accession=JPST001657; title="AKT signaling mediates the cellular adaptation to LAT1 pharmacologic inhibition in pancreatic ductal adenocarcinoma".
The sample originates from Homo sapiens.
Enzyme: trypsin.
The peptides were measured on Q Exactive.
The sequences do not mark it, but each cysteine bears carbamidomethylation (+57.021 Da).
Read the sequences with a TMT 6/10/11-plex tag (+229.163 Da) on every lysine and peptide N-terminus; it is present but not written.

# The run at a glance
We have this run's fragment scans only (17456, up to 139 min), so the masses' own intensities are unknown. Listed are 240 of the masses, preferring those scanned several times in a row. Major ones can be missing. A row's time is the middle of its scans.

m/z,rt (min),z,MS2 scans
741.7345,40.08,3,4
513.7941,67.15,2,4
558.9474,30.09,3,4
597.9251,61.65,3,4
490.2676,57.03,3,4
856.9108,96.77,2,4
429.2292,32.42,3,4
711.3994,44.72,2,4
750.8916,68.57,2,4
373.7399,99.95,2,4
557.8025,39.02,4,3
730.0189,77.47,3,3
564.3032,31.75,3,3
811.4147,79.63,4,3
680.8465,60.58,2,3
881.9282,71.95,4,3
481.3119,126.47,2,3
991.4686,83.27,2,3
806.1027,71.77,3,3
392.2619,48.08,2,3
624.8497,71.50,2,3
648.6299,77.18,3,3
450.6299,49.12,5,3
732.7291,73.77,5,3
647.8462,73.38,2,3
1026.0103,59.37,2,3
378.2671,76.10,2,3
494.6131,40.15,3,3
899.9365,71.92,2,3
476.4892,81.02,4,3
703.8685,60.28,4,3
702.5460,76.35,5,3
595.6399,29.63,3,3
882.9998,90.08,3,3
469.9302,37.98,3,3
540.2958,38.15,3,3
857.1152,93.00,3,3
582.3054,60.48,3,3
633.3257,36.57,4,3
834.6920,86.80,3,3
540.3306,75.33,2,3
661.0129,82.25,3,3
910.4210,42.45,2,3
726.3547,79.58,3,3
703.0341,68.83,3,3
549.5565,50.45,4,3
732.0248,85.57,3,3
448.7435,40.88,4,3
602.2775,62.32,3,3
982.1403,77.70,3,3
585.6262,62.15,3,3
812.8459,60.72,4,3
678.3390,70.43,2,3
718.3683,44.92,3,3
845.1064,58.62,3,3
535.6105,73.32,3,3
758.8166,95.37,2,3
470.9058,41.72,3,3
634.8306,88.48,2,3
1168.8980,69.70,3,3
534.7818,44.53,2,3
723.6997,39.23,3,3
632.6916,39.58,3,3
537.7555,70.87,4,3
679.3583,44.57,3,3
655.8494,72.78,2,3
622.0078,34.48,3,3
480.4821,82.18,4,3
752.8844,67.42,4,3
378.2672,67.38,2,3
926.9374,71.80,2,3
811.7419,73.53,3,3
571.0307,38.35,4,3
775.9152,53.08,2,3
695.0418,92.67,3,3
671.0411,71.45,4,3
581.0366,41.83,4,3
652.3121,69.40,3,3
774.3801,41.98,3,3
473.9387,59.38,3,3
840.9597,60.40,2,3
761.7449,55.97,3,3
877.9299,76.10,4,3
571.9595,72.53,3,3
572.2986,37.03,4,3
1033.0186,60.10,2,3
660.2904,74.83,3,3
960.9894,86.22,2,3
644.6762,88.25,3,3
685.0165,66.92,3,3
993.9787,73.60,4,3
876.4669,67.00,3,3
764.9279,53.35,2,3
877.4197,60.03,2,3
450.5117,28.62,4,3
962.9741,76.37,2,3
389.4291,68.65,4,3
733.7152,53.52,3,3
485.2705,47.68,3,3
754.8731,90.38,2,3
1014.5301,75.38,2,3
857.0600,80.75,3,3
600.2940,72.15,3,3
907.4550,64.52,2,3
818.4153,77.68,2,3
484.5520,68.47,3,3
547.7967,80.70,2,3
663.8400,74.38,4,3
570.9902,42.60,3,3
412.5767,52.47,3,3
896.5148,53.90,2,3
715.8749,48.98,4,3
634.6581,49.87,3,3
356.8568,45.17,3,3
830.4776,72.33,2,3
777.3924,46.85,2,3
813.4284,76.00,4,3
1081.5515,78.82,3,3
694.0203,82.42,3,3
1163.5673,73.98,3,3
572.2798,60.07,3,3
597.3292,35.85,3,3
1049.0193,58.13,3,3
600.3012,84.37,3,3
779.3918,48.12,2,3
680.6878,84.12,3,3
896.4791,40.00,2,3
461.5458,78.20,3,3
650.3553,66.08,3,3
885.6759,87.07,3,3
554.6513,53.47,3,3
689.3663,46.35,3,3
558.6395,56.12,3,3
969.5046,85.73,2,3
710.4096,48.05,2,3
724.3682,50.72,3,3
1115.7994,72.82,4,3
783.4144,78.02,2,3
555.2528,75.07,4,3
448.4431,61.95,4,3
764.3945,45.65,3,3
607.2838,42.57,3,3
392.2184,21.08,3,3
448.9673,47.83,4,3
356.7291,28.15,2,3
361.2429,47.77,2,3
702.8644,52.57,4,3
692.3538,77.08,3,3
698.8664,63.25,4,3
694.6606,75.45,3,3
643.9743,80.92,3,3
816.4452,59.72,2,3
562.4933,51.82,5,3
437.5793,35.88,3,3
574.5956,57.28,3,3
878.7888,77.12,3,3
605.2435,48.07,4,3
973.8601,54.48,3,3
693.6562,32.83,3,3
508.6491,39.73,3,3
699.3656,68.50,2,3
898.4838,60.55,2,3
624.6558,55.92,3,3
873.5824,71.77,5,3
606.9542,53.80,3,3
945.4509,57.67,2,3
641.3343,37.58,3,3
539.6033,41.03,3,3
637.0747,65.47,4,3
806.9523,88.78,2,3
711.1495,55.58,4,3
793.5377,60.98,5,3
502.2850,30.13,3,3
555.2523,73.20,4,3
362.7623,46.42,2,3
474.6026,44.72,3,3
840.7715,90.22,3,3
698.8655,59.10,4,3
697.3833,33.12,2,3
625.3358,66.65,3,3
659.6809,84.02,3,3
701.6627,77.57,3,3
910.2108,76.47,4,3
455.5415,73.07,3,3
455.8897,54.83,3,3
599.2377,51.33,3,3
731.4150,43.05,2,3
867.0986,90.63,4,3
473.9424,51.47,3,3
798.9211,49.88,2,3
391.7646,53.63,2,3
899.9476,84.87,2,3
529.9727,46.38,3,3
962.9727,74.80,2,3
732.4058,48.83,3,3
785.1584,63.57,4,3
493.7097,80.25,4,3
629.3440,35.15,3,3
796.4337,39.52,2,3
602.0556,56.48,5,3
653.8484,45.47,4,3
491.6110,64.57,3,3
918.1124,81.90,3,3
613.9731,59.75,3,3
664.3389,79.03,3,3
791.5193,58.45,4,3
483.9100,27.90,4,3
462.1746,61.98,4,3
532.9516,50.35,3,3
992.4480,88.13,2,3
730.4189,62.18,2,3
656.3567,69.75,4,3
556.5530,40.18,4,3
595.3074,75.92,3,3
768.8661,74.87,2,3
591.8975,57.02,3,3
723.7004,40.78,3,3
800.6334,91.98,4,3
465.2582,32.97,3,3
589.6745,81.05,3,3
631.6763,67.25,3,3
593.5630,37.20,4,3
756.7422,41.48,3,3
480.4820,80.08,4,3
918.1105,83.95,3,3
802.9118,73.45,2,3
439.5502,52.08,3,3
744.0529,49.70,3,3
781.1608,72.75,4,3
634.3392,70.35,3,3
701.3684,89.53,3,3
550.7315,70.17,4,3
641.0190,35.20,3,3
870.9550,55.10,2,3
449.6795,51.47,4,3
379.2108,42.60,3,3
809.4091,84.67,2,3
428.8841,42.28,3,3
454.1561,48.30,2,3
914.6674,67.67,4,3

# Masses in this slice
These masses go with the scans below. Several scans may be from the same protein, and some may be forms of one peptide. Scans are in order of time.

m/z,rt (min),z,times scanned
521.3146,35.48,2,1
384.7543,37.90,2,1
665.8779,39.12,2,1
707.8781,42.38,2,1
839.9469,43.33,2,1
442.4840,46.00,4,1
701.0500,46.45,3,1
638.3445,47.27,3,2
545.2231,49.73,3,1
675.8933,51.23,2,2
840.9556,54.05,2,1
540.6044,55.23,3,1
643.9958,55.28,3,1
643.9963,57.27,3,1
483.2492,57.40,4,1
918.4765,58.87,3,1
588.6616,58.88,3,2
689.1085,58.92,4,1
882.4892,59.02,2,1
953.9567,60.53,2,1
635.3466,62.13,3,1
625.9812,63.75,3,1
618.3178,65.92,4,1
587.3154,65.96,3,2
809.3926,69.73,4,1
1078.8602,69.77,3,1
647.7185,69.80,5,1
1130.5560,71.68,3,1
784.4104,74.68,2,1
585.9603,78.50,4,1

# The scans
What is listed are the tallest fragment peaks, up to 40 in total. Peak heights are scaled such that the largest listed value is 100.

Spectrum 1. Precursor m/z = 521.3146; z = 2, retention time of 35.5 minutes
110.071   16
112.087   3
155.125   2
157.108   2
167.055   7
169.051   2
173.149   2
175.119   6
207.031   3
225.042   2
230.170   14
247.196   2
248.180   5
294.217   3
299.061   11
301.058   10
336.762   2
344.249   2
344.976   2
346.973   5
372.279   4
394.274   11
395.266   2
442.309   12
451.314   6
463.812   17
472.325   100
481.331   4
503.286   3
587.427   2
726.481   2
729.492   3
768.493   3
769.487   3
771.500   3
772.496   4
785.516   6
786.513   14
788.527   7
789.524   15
Best match: unknown

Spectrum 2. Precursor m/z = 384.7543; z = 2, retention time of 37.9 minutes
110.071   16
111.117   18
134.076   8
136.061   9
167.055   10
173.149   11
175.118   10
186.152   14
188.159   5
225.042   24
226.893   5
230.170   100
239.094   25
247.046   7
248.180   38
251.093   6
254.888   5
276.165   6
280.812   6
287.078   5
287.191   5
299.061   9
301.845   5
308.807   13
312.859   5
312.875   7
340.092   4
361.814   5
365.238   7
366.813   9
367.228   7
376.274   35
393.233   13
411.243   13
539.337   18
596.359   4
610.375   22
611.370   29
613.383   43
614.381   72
Best match: no confident match

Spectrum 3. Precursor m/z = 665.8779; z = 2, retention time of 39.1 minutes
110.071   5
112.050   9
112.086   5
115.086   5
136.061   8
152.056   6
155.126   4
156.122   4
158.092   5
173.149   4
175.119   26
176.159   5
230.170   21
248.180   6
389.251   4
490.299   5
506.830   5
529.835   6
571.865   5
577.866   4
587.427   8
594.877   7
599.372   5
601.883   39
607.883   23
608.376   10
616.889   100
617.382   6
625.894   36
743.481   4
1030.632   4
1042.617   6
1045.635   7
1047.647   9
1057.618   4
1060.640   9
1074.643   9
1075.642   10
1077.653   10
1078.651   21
Best match: KSS(ph)TTLR
Probability: 0.65
Alternatives: KS(ph)STTLR (confidence 0.35)
Fragment assignments, assuming the first: [(175.12, "y1"), (389.25, "y3"), (490.30, "y4"), (587.43, "b1"), (158.09, "y1-NH3"), (743.48, "b3-H3PO4"), (529.84, "b6-H3PO4^2+"), (616.89, "parent-H3PO4^2+"), (112.09, "imm(R-NH3)"), (230.17, "intact tag")]

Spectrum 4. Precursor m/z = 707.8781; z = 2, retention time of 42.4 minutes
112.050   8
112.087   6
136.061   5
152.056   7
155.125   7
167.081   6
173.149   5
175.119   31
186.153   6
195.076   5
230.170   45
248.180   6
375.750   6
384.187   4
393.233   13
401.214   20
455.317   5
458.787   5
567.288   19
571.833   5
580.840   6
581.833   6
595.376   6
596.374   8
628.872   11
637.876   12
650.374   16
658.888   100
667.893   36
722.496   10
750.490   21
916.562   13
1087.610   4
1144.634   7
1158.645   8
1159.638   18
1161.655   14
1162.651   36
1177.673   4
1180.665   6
Best match: YKPS(ph)PER
Probability: 0.95
Fragment assignments: [(175.12, "y1"), (401.21, "y3"), (393.23, "b1"), (750.49, "b2"), (384.19, "y3-NH3"), (567.29, "y5-H3PO4"), (916.56, "b4-H3PO4"), (458.79, "b4-H3PO4^2+"), (571.83, "b6-H3PO4^2+"), (722.50, "a2"), (658.89, "parent-H3PO4^2+"), (455.32, "int KP"), (112.09, "imm(R-NH3)"), (230.17, "intact tag")]

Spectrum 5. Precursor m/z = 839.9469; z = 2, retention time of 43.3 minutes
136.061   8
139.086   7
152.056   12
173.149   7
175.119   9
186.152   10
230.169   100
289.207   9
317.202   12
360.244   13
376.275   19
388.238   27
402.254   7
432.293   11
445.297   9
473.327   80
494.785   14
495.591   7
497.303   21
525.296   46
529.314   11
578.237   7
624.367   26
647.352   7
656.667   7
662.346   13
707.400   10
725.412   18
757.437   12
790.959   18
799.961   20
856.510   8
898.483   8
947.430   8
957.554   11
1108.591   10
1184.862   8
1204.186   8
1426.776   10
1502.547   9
Best match: SAHVTVSGGT(ph)PK
Probability: 0.80
Alternatives: SAHVTVS(ph)GGTPK (confidence 0.20)
Fragment assignments, assuming the first: [(376.28, "y1"), (473.33, "y2"), (317.20, "b1"), (388.24, "b2"), (525.30, "b3"), (624.37, "b4"), (725.41, "b5"), (757.44, "y6-H3PO4"), (856.51, "y7-H3PO4"), (957.55, "y8-H3PO4"), (707.40, "b5-H2O"), (1108.59, "b10-H3PO4"), (289.21, "a1"), (360.24, "a2"), (497.30, "a3"), (790.96, "parent-H3PO4^2+"), (230.17, "intact tag")]

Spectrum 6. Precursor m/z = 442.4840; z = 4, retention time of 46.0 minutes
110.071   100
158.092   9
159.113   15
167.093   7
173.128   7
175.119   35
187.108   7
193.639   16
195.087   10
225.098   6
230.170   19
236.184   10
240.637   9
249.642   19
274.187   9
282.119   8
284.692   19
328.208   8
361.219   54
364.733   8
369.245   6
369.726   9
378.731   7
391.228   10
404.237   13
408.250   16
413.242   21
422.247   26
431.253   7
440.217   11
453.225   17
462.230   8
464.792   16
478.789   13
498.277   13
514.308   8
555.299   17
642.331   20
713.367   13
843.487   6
Best match: RLS(ph)STSLASGHSVR
Probability: 0.90
Alternatives: RLSS(ph)TSLASGHSVR (confidence 0.10)
Fragment assignments, assuming the first: [(175.12, "y1"), (274.19, "y2"), (361.22, "y3"), (498.28, "y4"), (249.64, "y4^2+"), (555.30, "y5"), (642.33, "y6"), (713.37, "y7"), (193.64, "b1^2+"), (158.09, "y1-NH3"), (240.64, "y4-H2O^2+"), (284.69, "b3-H3PO4^2+"), (328.21, "b4-H3PO4^2+"), (378.73, "b5-H3PO4^2+"), (843.49, "b6-H3PO4"), (422.25, "b6-H3PO4^2+"), (462.23, "b6-H2O^2+"), (478.79, "b7-H3PO4^2+"), (514.31, "b8-H3PO4^2+"), (159.11, "int SV-CO"), (167.09, "int GH-CO"), (187.11, "int SV"), (195.09, "int GH"), (225.10, "int HS"), (282.12, "int SGH"), (110.07, "imm(H)"), (230.17, "intact tag")]

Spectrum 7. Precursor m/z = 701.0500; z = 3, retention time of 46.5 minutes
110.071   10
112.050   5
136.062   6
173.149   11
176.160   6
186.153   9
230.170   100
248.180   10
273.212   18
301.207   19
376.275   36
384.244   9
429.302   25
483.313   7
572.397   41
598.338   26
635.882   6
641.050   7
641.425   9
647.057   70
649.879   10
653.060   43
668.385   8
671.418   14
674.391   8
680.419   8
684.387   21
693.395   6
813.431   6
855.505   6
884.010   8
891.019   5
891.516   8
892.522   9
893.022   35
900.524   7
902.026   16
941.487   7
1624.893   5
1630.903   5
Best match: AM(ox)VDSQQKS(ph)PVK
Probability: 0.75
Alternatives: AM(ox)VDS(ph)QQKSPVK (confidence 0.15)
Fragment assignments, assuming the first: [(376.28, "y1"), (572.40, "y3"), (301.21, "b1"), (641.43, "y4-H3PO4"), (671.42, "y8-H3PO4^2+"), (384.24, "b2-CH4SO"), (483.31, "b3-CH4SO"), (598.34, "b4-CH4SO"), (813.43, "b6-CH4SO"), (941.49, "b7-CH4SO"), (273.21, "a1"), (668.39, "parent-H3PO4^3+"), (230.17, "intact tag")]

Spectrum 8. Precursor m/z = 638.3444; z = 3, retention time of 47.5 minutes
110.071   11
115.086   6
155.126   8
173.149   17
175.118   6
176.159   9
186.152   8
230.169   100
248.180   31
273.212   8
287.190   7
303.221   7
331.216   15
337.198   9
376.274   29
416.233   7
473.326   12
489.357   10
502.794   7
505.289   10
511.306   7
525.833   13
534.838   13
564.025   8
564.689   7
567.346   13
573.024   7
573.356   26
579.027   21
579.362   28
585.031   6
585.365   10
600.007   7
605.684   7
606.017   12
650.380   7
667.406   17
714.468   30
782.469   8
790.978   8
Best match: TPRT(ph)PRT(ph)PQLK
Probability: 0.95
Fragment assignments: [(376.27, "y1"), (489.36, "y2"), (714.47, "y4"), (331.22, "b1"), (525.83, "y7-H3PO4^2+"), (567.35, "b3-NH3"), (667.41, "b4-H3PO4"), (303.22, "a1"), (605.68, "parent-H3PO4^3+"), (230.17, "intact tag"), (606.02, "parent-H3PO4^3+ isotope")]

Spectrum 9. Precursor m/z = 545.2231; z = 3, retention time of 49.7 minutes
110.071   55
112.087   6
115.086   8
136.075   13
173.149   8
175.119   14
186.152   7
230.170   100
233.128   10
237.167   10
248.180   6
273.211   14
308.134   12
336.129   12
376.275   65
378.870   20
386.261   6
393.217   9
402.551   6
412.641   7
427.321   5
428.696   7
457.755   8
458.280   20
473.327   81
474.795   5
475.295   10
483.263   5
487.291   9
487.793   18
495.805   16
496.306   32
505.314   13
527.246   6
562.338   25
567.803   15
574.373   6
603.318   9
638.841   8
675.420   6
Best match: none found

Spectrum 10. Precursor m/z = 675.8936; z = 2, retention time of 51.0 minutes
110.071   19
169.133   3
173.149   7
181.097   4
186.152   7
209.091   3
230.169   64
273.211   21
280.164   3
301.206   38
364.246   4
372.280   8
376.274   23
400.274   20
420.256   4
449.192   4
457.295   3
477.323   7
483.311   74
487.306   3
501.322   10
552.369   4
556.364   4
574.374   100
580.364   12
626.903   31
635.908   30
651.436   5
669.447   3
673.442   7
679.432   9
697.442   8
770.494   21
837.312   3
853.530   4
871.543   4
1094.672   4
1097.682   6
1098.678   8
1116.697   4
Best match: AVT(ph)PVPTK
Probability: 0.99
Fragment assignments: [(376.27, "y1"), (477.32, "y2"), (574.37, "y3"), (673.44, "y4"), (770.49, "y5"), (301.21, "b1"), (400.27, "b2"), (556.36, "y3-H2O"), (853.53, "y6-H3PO4"), (483.31, "b3-H3PO4"), (580.36, "b4-H3PO4"), (679.43, "b5-H3PO4"), (273.21, "a1"), (372.28, "a2"), (626.90, "parent-H3PO4^2+"), (230.17, "intact tag")]

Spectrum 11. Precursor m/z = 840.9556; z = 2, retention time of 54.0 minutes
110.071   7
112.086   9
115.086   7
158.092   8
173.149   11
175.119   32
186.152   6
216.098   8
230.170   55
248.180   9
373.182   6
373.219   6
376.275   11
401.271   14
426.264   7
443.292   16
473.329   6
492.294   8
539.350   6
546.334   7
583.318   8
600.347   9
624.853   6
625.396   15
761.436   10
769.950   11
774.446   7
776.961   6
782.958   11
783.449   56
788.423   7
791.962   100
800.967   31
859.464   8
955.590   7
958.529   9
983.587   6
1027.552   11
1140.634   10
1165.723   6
Best match: GRLS(ph)VASTPISQR
Probability: 0.99
Fragment assignments: [(175.12, "y1"), (600.35, "y5"), (788.42, "y7"), (859.46, "y8"), (958.53, "y9"), (443.29, "b2"), (158.09, "y1-NH3"), (373.18, "y3-NH3"), (583.32, "y5-NH3"), (1027.55, "y10-H3PO4"), (1140.63, "y11-H3PO4"), (426.26, "b2-NH3"), (539.35, "b3-NH3"), (625.40, "b4-H3PO4"), (983.59, "b8-H3PO4"), (492.29, "b8-H3PO4^2+"), (791.96, "parent-H3PO4^2+"), (216.10, "int SQ"), (112.09, "imm(R-NH3)"), (230.17, "intact tag")]

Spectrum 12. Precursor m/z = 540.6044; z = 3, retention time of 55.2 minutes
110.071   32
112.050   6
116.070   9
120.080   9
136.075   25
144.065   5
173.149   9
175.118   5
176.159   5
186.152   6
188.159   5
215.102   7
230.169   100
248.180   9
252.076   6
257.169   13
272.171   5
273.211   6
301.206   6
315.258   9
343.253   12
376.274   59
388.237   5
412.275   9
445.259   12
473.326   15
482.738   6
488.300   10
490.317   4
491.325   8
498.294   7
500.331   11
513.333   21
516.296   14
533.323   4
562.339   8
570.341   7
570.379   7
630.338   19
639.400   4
Best match: ASGANYS(ph)FHK
Probability: 0.55
Alternatives: ASGANY(ph)SFHK (confidence 0.45)
Fragment assignments, assuming the first: [(376.27, "y1"), (513.33, "y2"), (257.17, "y2^2+"), (301.21, "b1"), (388.24, "b2"), (445.26, "b3"), (516.30, "b4"), (630.34, "b5"), (273.21, "a1"), (488.30, "a4"), (110.07, "imm(H)"), (120.08, "imm(F)"), (136.08, "imm(Y)"), (230.17, "intact tag")]

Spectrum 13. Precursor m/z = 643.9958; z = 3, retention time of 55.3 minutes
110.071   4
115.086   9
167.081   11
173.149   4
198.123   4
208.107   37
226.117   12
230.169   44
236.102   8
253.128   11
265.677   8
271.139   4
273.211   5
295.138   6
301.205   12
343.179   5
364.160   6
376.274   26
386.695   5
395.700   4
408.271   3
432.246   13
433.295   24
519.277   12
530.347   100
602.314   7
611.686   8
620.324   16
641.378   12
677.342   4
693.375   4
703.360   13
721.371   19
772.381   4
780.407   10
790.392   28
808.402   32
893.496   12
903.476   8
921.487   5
Best match: AMSTTSISS(ph)PQPGK
Probability: 0.85
Alternatives: AMSTTSIS(ph)SPQPGK (confidence 0.15)
Fragment assignments, assuming the first: [(376.27, "y1"), (433.30, "y2"), (530.35, "y3"), (265.68, "y3^2+"), (301.21, "b1"), (432.25, "b2"), (519.28, "b3"), (620.32, "b4"), (721.37, "b5"), (808.40, "b6"), (921.49, "b7"), (641.38, "y4-NH3"), (602.31, "b4-H2O"), (703.36, "b5-H2O"), (790.39, "b6-H2O"), (903.48, "b7-H2O"), (273.21, "a1"), (693.38, "a5"), (780.41, "a6"), (893.50, "a7"), (198.12, "int PQ-CO"), (226.12, "int PQ"), (230.17, "intact tag")]

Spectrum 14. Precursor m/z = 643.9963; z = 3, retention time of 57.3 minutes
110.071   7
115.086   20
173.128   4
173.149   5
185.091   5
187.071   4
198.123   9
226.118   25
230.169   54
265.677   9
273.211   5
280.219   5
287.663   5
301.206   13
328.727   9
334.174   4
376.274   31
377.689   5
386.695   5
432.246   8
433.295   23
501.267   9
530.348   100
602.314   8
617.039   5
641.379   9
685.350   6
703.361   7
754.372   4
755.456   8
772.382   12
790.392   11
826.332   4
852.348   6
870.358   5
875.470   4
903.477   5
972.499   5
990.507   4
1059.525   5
The same precursor as scan 13, but 2 min later. A modification may sit on another residue here, which would move the fragments between the two sites. Recurring here: that scan's b1, b2, y1, y2, y3 and y3^2+.
Best match: AMS(ph)TTSISSPQPGK
Probability: 0.70
Alternatives: AMST(ph)TSISSPQPGK (confidence 0.15); AMSTT(ph)SISSPQPGK (confidence 0.05)
Fragment assignments, assuming the first: [(376.27, "y1"), (433.30, "y2"), (530.35, "y3"), (265.68, "y3^2+"), (755.46, "y5"), (301.21, "b1"), (432.25, "b2"), (641.38, "y4-NH3"), (501.27, "b3-H3PO4"), (602.31, "b4-H3PO4"), (703.36, "b5-H3PO4"), (790.39, "b6-H3PO4"), (870.36, "b6-H2O"), (903.48, "b7-H3PO4"), (990.51, "b8-H3PO4"), (273.21, "a1"), (185.09, "int SP"), (198.12, "int PQ-CO"), (226.12, "int PQ"), (230.17, "intact tag")]

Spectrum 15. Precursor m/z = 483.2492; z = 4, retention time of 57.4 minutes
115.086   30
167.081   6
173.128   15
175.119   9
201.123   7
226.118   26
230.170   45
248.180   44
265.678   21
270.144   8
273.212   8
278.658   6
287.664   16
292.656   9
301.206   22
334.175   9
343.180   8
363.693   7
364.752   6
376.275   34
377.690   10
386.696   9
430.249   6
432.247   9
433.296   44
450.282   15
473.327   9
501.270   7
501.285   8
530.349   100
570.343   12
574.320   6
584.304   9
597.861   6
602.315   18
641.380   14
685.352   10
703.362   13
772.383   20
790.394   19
Same neutral mass as scan 13, at another charge, but 2 min later. A modification may sit on another residue here, which would move the fragments between the two sites. The peaks in common include scan 13's b1, b2, y1, y2, y3 and y3^2+.
Best match: AMS(ph)TTSISSPQPGK
Probability: 0.50
Alternatives: AMSTTSISS(ph)PQPGK (confidence 0.20); AMST(ph)TSISSPQPGK (confidence 0.10); AMSTTSIS(ph)SPQPGK (confidence 0.05)
Fragment assignments, assuming the first: [(376.28, "y1"), (433.30, "y2"), (530.35, "y3"), (265.68, "y3^2+"), (301.21, "b1"), (432.25, "b2"), (641.38, "y4-NH3"), (501.27, "b3-H3PO4"), (602.32, "b4-H3PO4"), (703.36, "b5-H3PO4"), (790.39, "b6-H3PO4"), (273.21, "a1"), (173.13, "int SI-CO"), (201.12, "int SI"), (226.12, "int PQ"), (230.17, "intact tag")]

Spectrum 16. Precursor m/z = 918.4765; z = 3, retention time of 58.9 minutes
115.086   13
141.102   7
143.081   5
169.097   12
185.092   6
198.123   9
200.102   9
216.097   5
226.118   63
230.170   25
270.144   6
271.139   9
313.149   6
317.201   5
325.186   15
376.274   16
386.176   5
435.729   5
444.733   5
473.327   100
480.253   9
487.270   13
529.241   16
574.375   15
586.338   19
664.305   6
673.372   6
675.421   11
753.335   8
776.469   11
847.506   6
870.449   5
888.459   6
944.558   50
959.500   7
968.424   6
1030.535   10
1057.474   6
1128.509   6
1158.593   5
Best match: STS(ph)VSSQAAQAASPQVPATTTPK
Probability: 0.60
Alternatives: ST(ph)SVSSQAAQAASPQVPATTTPK (confidence 0.35); STSVS(ph)SQAAQAASPQVPATTTPK (confidence 0.05)
Fragment assignments, assuming the first: [(376.27, "y1"), (473.33, "y2"), (574.38, "y3"), (675.42, "y4"), (776.47, "y5"), (847.51, "y6"), (944.56, "y7"), (317.20, "b1"), (1057.47, "b8"), (1128.51, "b9"), (487.27, "b3-H3PO4"), (673.37, "b5-H3PO4"), (753.34, "b5-H2O"), (888.46, "b7-H3PO4"), (968.42, "b7-H2O"), (959.50, "b8-H3PO4"), (1030.54, "b9-H3PO4"), (1158.59, "b10-H3PO4"), (115.09, "int AA-CO"), (141.10, "int PA-CO"), (143.08, "int AA"), (169.10, "int PA"), (185.09, "int SP"), (198.12, "int PQ-CO"), (200.10, "int QA"), (216.10, "int SQ"), (226.12, "int PQ"), (270.14, "int PAT"), (271.14, "int QAA"), (313.15, "int SPQ"), (325.19, "int PQV"), (230.17, "intact tag")]

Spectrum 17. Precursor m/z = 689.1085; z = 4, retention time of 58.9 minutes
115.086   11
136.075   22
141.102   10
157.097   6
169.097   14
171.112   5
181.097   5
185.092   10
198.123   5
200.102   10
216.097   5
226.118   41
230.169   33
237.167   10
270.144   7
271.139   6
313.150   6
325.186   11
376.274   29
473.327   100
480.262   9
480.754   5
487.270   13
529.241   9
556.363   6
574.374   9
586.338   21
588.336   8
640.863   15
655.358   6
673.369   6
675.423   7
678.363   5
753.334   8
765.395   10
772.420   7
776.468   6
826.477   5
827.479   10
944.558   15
Best match: STS(ph)VSSQAAQAASPQVPATTTPK
Probability: 0.35
Alternatives: ST(ph)SVSSQAAQAASPQVPATTTPK (confidence 0.30); S(ph)TSVSSQAAQAASPQVPATTTPK (confidence 0.15)
Fragment assignments, assuming the first: [(376.27, "y1"), (473.33, "y2"), (237.17, "y2^2+"), (574.37, "y3"), (675.42, "y4"), (776.47, "y5"), (944.56, "y7"), (556.36, "y3-H2O"), (487.27, "b3-H3PO4"), (673.37, "b5-H3PO4"), (753.33, "b5-H2O"), (141.10, "int PA-CO"), (157.10, "int SP-CO"), (169.10, "int PA"), (185.09, "int SP"), (198.12, "int PQ-CO"), (200.10, "int QA"), (216.10, "int SQ"), (226.12, "int PQ"), (270.14, "int PAT"), (271.14, "int QAA"), (313.15, "int SPQ"), (325.19, "int PQV"), (230.17, "intact tag")]

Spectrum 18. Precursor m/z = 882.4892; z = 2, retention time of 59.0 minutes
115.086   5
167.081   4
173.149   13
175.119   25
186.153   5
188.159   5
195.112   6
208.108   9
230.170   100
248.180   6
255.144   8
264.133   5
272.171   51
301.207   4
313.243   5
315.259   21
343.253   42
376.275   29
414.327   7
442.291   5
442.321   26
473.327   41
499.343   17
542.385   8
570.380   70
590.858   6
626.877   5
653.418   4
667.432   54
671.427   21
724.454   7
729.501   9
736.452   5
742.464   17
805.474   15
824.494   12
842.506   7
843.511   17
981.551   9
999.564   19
Best match: LVGATATSS(ph)PPPK
Probability: 0.90
Alternatives: LVGATATS(ph)SPPPK (confidence 0.05)
Fragment assignments, assuming the first: [(376.28, "y1"), (473.33, "y2"), (667.43, "y4"), (343.25, "b1"), (442.32, "b2"), (499.34, "b3"), (570.38, "b4"), (671.43, "b5"), (742.46, "b6"), (843.51, "b7"), (736.45, "y5-H3PO4"), (653.42, "b5-H2O"), (724.45, "b6-H2O"), (999.56, "b9-H3PO4"), (315.26, "a1"), (414.33, "a2"), (542.39, "a4"), (195.11, "int PP"), (230.17, "intact tag")]

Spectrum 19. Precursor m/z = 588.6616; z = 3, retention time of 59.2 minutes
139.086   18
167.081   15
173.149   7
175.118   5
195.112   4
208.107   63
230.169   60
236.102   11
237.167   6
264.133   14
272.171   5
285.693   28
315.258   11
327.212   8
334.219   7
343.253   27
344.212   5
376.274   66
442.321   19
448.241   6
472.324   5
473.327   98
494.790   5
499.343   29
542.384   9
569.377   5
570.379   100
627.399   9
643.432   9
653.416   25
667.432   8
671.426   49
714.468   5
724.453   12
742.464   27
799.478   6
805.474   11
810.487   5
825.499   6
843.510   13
Same neutral mass as scan 18, at another charge and at about the same time. Shared peaks include scan 18's b3, b4, b5, b6, b7, y1, y2 and y4.
Best match: LVGATATSS(ph)PPPK
Probability: 0.85
Alternatives: LVGATATS(ph)SPPPK (confidence 0.10)
Fragment assignments, assuming the first: [(376.27, "y1"), (473.33, "y2"), (237.17, "y2^2+"), (285.69, "y3^2+"), (667.43, "y4"), (334.22, "y4^2+"), (343.25, "b1"), (442.32, "b2"), (499.34, "b3"), (570.38, "b4"), (671.43, "b5"), (742.46, "b6"), (843.51, "b7"), (653.42, "b5-H2O"), (724.45, "b6-H2O"), (825.50, "b7-H2O"), (315.26, "a1"), (542.38, "a4"), (643.43, "a5"), (714.47, "a6"), (195.11, "int PP"), (230.17, "intact tag")]

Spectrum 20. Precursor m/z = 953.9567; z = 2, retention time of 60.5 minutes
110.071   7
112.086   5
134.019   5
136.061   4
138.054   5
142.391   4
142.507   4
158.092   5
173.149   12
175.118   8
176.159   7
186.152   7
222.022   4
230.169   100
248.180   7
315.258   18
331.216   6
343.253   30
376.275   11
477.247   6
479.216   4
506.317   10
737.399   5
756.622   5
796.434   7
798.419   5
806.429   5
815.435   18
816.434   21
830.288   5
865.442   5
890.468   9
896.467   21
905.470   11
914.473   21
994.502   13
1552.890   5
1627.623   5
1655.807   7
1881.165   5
Best match: LYSSGSST(ph)PTGLAGGSR
Probability: 0.60
Alternatives: LYSSGS(ph)STPTGLAGGSR (confidence 0.20); LYSSGSS(ph)TPTGLAGGSR (confidence 0.10)
Fragment assignments, assuming the first: [(175.12, "y1"), (815.44, "y9"), (343.25, "b1"), (506.32, "b2"), (737.40, "b5"), (158.09, "y1-NH3"), (806.43, "b6-H2O"), (994.50, "b8-H3PO4"), (315.26, "a1"), (112.09, "imm(R-NH3)"), (230.17, "intact tag")]

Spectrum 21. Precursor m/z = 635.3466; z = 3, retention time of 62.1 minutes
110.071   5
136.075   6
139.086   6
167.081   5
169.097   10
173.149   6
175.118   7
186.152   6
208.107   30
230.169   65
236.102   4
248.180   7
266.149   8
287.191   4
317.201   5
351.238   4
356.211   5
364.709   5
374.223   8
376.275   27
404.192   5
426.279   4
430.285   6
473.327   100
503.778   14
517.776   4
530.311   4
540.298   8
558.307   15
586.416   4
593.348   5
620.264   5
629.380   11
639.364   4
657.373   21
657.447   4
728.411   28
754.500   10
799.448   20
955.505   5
Best match: GSPSVAASS(ph)PPAIPK
Probability: 0.80
Alternatives: GSPSVAAS(ph)SPPAIPK (confidence 0.20)
Fragment assignments, assuming the first: [(376.28, "y1"), (473.33, "y2"), (586.42, "y3"), (657.45, "y4"), (754.50, "y5"), (426.28, "y6^2+"), (287.19, "b1"), (374.22, "b2"), (558.31, "b4"), (657.37, "b5"), (728.41, "b6"), (799.45, "b7"), (356.21, "b2-H2O"), (540.30, "b4-H2O"), (639.36, "b5-H2O"), (955.51, "b9-H3PO4"), (530.31, "a4"), (629.38, "a5"), (169.10, "int PA"), (266.15, "int PPA"), (230.17, "intact tag")]

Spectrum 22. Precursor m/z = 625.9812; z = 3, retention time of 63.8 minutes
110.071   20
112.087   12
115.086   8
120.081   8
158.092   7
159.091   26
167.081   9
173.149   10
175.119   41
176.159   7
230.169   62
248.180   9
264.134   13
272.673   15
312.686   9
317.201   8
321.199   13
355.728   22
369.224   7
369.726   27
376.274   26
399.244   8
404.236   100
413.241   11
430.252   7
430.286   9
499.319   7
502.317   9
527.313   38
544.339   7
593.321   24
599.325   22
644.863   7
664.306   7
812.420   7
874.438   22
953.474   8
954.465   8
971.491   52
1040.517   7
Best match: SARPPS(ph)PPLSSWER
Probability: 0.99
Fragment assignments: [(175.12, "y1"), (664.31, "y5"), (874.44, "y7"), (971.49, "y8"), (317.20, "b1"), (544.34, "b3"), (272.67, "b3^2+"), (321.20, "b4^2+"), (369.73, "b5^2+"), (158.09, "y1-NH3"), (953.47, "y8-H2O"), (954.47, "y8-NH3"), (1040.52, "y9-H3PO4"), (527.31, "b3-NH3"), (312.69, "b4-NH3^2+"), (404.24, "b6-H3PO4^2+"), (644.86, "b11-H3PO4^2+"), (593.32, "parent-H3PO4^3+"), (112.09, "imm(R-NH3)"), (159.09, "imm(W)"), (230.17, "intact tag")]

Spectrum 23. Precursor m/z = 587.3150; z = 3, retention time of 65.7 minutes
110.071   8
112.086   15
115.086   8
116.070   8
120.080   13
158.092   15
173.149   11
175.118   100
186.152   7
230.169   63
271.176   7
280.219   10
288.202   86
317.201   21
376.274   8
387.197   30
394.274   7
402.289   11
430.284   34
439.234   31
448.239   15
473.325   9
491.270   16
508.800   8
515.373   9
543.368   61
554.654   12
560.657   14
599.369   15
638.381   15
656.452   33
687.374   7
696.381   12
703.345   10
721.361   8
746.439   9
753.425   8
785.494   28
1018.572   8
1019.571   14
Best match: SLLLEPPRGT(ph)PDR
Probability: 0.99
Fragment assignments: [(175.12, "y1"), (387.20, "y3"), (317.20, "b1"), (430.28, "b2"), (543.37, "b3"), (656.45, "b4"), (785.49, "b5"), (687.37, "b10^2+"), (158.09, "y1-NH3"), (439.23, "y8-H3PO4^2+"), (638.38, "b10-H3PO4^2+"), (402.29, "a2"), (515.37, "a3"), (554.65, "parent-H3PO4^3+"), (112.09, "imm(R-NH3)"), (230.17, "intact tag")]

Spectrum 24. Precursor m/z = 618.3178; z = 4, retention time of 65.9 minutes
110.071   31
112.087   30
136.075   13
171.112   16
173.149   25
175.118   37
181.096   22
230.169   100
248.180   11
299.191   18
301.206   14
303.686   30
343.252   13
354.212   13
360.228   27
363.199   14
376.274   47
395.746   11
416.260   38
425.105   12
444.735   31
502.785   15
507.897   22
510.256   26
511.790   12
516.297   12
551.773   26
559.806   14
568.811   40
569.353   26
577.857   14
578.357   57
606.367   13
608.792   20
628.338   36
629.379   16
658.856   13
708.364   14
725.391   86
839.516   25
Best match: RHT(ph)LAMTNPTAEIPPDLQR
Probability: 0.99
Fragment assignments: [(175.12, "y1"), (416.26, "y3"), (628.34, "y5"), (725.39, "y6"), (363.20, "y6^2+"), (444.74, "b5^2+"), (510.26, "b6^2+"), (708.36, "y6-NH3"), (606.37, "b3-H3PO4"), (303.69, "b3-H3PO4^2+"), (360.23, "b4-H3PO4^2+"), (395.75, "b5-H3PO4^2+"), (511.79, "b7-H3PO4^2+"), (551.77, "b7-H2O^2+"), (568.81, "b8-H3PO4^2+"), (608.79, "b8-H2O^2+"), (110.07, "imm(H)"), (112.09, "imm(R-NH3)"), (230.17, "intact tag")]

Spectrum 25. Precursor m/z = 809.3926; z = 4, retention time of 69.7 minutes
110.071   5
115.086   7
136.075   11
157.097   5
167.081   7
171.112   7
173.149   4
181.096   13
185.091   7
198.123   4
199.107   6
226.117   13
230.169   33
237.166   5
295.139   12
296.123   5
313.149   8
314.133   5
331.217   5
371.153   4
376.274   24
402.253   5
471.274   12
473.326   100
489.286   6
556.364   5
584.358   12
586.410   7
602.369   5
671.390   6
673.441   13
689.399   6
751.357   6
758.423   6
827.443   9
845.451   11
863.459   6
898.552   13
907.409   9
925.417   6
Best match: TASISSSPSEGT(ph)PTVGSYGCTPQSLPK
Probability: 0.20
Alternatives: TASISSS(ph)PSEGTPTVGSYGCTPQSLPK (confidence 0.15); TASISSSPSEGTPTVGSYGCT(ph)PQSLPK (confidence 0.15); TASISS(ph)SPSEGTPTVGSYGCTPQSLPK (confidence 0.10)
Fragment assignments, assuming the first: [(376.27, "y1"), (473.33, "y2"), (237.17, "y2^2+"), (586.41, "y3"), (673.44, "y4"), (898.55, "y6"), (331.22, "b1"), (402.25, "b2"), (489.29, "b3"), (602.37, "b4"), (689.40, "b5"), (863.46, "b7"), (471.27, "b3-H2O"), (584.36, "b4-H2O"), (671.39, "b5-H2O"), (758.42, "b6-H2O"), (845.45, "b7-H2O"), (157.10, "int VG"), (167.08, "int SP-H2O"), (171.11, "int PT-CO"), (181.10, "int PT-H2O"), (185.09, "int SP"), (198.12, "int PQ-CO"), (199.11, "int PT"), (226.12, "int PQ"), (295.14, "int PQS-H2O"), (296.12, "int PSE-H2O"), (313.15, "int PQS"), (314.13, "int PSE"), (371.15, "int PSEG"), (136.08, "imm(Y)"), (230.17, "intact tag")]

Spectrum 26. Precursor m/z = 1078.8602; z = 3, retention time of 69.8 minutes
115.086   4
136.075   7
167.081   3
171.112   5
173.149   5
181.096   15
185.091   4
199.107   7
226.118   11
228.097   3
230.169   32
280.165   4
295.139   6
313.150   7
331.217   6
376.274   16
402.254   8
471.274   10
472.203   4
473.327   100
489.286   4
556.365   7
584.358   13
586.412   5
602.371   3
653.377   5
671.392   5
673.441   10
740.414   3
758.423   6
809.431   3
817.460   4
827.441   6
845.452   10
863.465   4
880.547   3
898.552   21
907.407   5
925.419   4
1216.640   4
Best match: TASIS(ph)SSPSEGTPTVGSYGCTPQSLPK
Probability: 0.40
Alternatives: TASISSSPSEGT(ph)PTVGSYGCTPQSLPK (confidence 0.15); TASISSS(ph)PSEGTPTVGSYGCTPQSLPK (confidence 0.10); TASISS(ph)SPSEGTPTVGSYGCTPQSLPK (confidence 0.10)
Fragment assignments, assuming the first: [(376.27, "y1"), (473.33, "y2"), (586.41, "y3"), (673.44, "y4"), (898.55, "y6"), (1216.64, "y9"), (331.22, "b1"), (402.25, "b2"), (489.29, "b3"), (602.37, "b4"), (880.55, "y6-H2O"), (471.27, "b3-H2O"), (584.36, "b4-H2O"), (671.39, "b5-H3PO4"), (758.42, "b6-H3PO4"), (845.45, "b7-H3PO4"), (925.42, "b7-H2O"), (167.08, "int SP-H2O"), (171.11, "int TP-CO"), (181.10, "int TP-H2O"), (185.09, "int SP"), (199.11, "int TP"), (226.12, "int PQ"), (295.14, "int PQS-H2O"), (313.15, "int PQS"), (472.20, "int PSEGT"), (136.08, "imm(Y)"), (230.17, "intact tag")]

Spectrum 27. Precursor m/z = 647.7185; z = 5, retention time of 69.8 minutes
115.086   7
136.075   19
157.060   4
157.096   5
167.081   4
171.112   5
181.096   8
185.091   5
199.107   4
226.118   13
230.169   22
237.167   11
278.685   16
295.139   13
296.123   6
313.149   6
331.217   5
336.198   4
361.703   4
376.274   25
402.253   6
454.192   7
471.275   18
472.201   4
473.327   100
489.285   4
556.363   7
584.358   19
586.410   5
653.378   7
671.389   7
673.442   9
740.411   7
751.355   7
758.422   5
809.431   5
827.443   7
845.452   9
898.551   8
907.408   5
Best match: TAS(ph)ISSSPSEGTPTVGSYGCTPQSLPK
Probability: 0.65
Alternatives: TASIS(ph)SSPSEGTPTVGSYGCTPQSLPK (confidence 0.15)
Fragment assignments, assuming the first: [(376.27, "y1"), (473.33, "y2"), (237.17, "y2^2+"), (586.41, "y3"), (673.44, "y4"), (898.55, "y6"), (331.22, "b1"), (402.25, "b2"), (471.28, "b3-H3PO4"), (584.36, "b4-H3PO4"), (671.39, "b5-H3PO4"), (751.36, "b5-H2O"), (758.42, "b6-H3PO4"), (845.45, "b7-H3PO4"), (157.10, "int VG"), (167.08, "int SP-H2O"), (171.11, "int TP-CO"), (181.10, "int TP-H2O"), (185.09, "int SP"), (199.11, "int TP"), (226.12, "int PQ"), (295.14, "int PQS-H2O"), (313.15, "int PQS"), (472.20, "int PSEGT"), (136.08, "imm(Y)"), (230.17, "intact tag")]

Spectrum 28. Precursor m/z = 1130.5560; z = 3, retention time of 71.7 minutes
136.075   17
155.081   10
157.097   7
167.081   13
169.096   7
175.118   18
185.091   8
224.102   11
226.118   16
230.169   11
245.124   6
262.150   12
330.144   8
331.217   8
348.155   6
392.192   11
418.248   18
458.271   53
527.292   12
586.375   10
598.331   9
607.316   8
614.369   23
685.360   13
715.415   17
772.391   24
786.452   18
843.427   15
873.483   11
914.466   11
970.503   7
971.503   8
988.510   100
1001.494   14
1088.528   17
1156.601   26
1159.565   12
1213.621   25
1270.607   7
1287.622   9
Best match: unassigned

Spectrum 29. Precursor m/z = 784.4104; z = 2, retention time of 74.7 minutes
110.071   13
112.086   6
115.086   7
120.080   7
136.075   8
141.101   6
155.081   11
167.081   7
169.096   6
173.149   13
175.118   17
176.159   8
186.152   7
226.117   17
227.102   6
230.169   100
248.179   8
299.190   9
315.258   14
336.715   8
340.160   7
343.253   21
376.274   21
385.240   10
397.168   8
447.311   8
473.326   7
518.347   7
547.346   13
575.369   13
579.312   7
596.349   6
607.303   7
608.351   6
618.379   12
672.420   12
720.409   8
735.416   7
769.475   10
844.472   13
Best match: LFGAPEPS(ph)TIAR
Probability: 0.55
Alternatives: LFGAPEPST(ph)IAR (confidence 0.30)
Fragment assignments, assuming the first: [(175.12, "y1"), (343.25, "b1"), (547.35, "b3"), (618.38, "b4"), (844.47, "b6"), (315.26, "a1"), (735.42, "parent-H3PO4^2+"), (226.12, "int GAP"), (112.09, "imm(R-NH3)"), (120.08, "imm(F)"), (230.17, "intact tag")]

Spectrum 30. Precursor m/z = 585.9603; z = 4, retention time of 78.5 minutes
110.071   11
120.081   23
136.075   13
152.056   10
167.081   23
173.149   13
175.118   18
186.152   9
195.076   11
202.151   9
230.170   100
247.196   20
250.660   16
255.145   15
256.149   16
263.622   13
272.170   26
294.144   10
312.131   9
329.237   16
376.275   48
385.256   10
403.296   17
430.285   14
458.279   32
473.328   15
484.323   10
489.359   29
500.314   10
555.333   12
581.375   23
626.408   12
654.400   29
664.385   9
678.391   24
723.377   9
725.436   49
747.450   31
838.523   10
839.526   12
Best match: no peptide assigned

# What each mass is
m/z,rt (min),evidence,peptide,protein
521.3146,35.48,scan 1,unknown,-
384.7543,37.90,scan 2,unknown,-
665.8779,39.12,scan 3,KSS(ph)TTLR (site uncertain),PRKD2
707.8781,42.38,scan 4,YKPS(ph)PER,SIPA1L3 (or a close relative)
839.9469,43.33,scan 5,SAHVTVSGGT(ph)PK (site uncertain),NUSAP1
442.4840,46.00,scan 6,RLS(ph)STSLASGHSVR (site uncertain),PRKD2
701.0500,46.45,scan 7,AM(ox)VDSQQKS(ph)PVK (site uncertain),DST
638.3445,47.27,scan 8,TPRT(ph)PRT(ph)PQLK,LARP1
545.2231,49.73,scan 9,unknown,-
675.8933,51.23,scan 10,AVT(ph)PVPTK,LARP1
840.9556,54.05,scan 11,GRLS(ph)VASTPISQR,NUSAP1
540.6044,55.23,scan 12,ASGANYS(ph)FHK (site uncertain),DBNL
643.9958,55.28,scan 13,AMSTTSISS(ph)PQPGK (site uncertain),DBNL
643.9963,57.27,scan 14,AMS(ph)TTSISSPQPGK (site uncertain),DBNL
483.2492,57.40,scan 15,AMS(ph)TTSISSPQPGK (site uncertain),DBNL
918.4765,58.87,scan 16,STS(ph)VSSQAAQAASPQVPATTTPK (site uncertain),DST
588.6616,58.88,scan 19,LVGATATSS(ph)PPPK (site uncertain),FYTTD1
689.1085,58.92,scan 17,STS(ph)VSSQAAQAASPQVPATTTPK (site uncertain),DST
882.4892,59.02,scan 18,LVGATATSS(ph)PPPK (site uncertain),FYTTD1
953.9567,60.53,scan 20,LYSSGSST(ph)PTGLAGGSR (site uncertain),SIPA1L3
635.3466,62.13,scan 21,GSPSVAASS(ph)PPAIPK (site uncertain),ZNF592
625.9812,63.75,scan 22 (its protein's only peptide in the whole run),SARPPS(ph)PPLSSWER,KIF1C (rests on one peptide)
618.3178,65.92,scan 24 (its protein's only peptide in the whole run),RHT(ph)LAMTNPTAEIPPDLQR,SIK3 (rests on one peptide)
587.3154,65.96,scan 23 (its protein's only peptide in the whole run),SLLLEPPRGT(ph)PDR,KLHL22 (rests on one peptide)
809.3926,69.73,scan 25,TASISSSPSEGT(ph)PTVGSYGCTPQSLPK (only a guess),"LARP1, if the peptide is right"
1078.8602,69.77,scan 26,TASIS(ph)SSPSEGTPTVGSYGCTPQSLPK (only a guess),"LARP1, if the peptide is right"
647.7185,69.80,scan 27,TAS(ph)ISSSPSEGTPTVGSYGCTPQSLPK (site uncertain),LARP1
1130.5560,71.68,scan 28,unknown,-
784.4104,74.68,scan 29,LFGAPEPS(ph)TIAR (site uncertain),LARP1
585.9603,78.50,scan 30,unknown,-

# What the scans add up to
- Scans 3 and 6: 2 peptides of Serine/threonine-protein kinase D2 (PRKD2, Q9BZL6). These scans cover residues 195-208 and 394-400 of its 878 residues.
- Scans 4 and 20: 2 peptides of Signal-induced proliferation-associated 1-like protein 3 (SIPA1L3, O60292). These scans cover residues 1172-1178 and 1380-1396 of its 1781 residues. 1 of the peptides could also come from a close relative.
- Scans 5 and 11: 2 peptides of Nucleolar and spindle-associated protein 1 (NUSAP1, Q9BXS6). These scans cover residues 237-249 and 305-316 of its 441 residues.
- Scans 7, 16 and 17: 2 peptides of Dystonin (DST, Q03001). These scans cover residues 1374-1385 and 7420-7442 of its 7570 residues.
- Scans 8, 10, 27 and 29: 4 peptides of La-related protein 1 (LARP1, Q6PKG0). These scans cover residues 524-531, 754-765, 782-792 and 845-871 of its 1096 residues. Scans 25 and 26 may belong here too.
- Scans 12, 13, 14 and 15: 2 peptides of Drebrin-like protein (DBNL, Q9UJU6). These scans cover residues 135-144 and 267-280 of its 430 residues.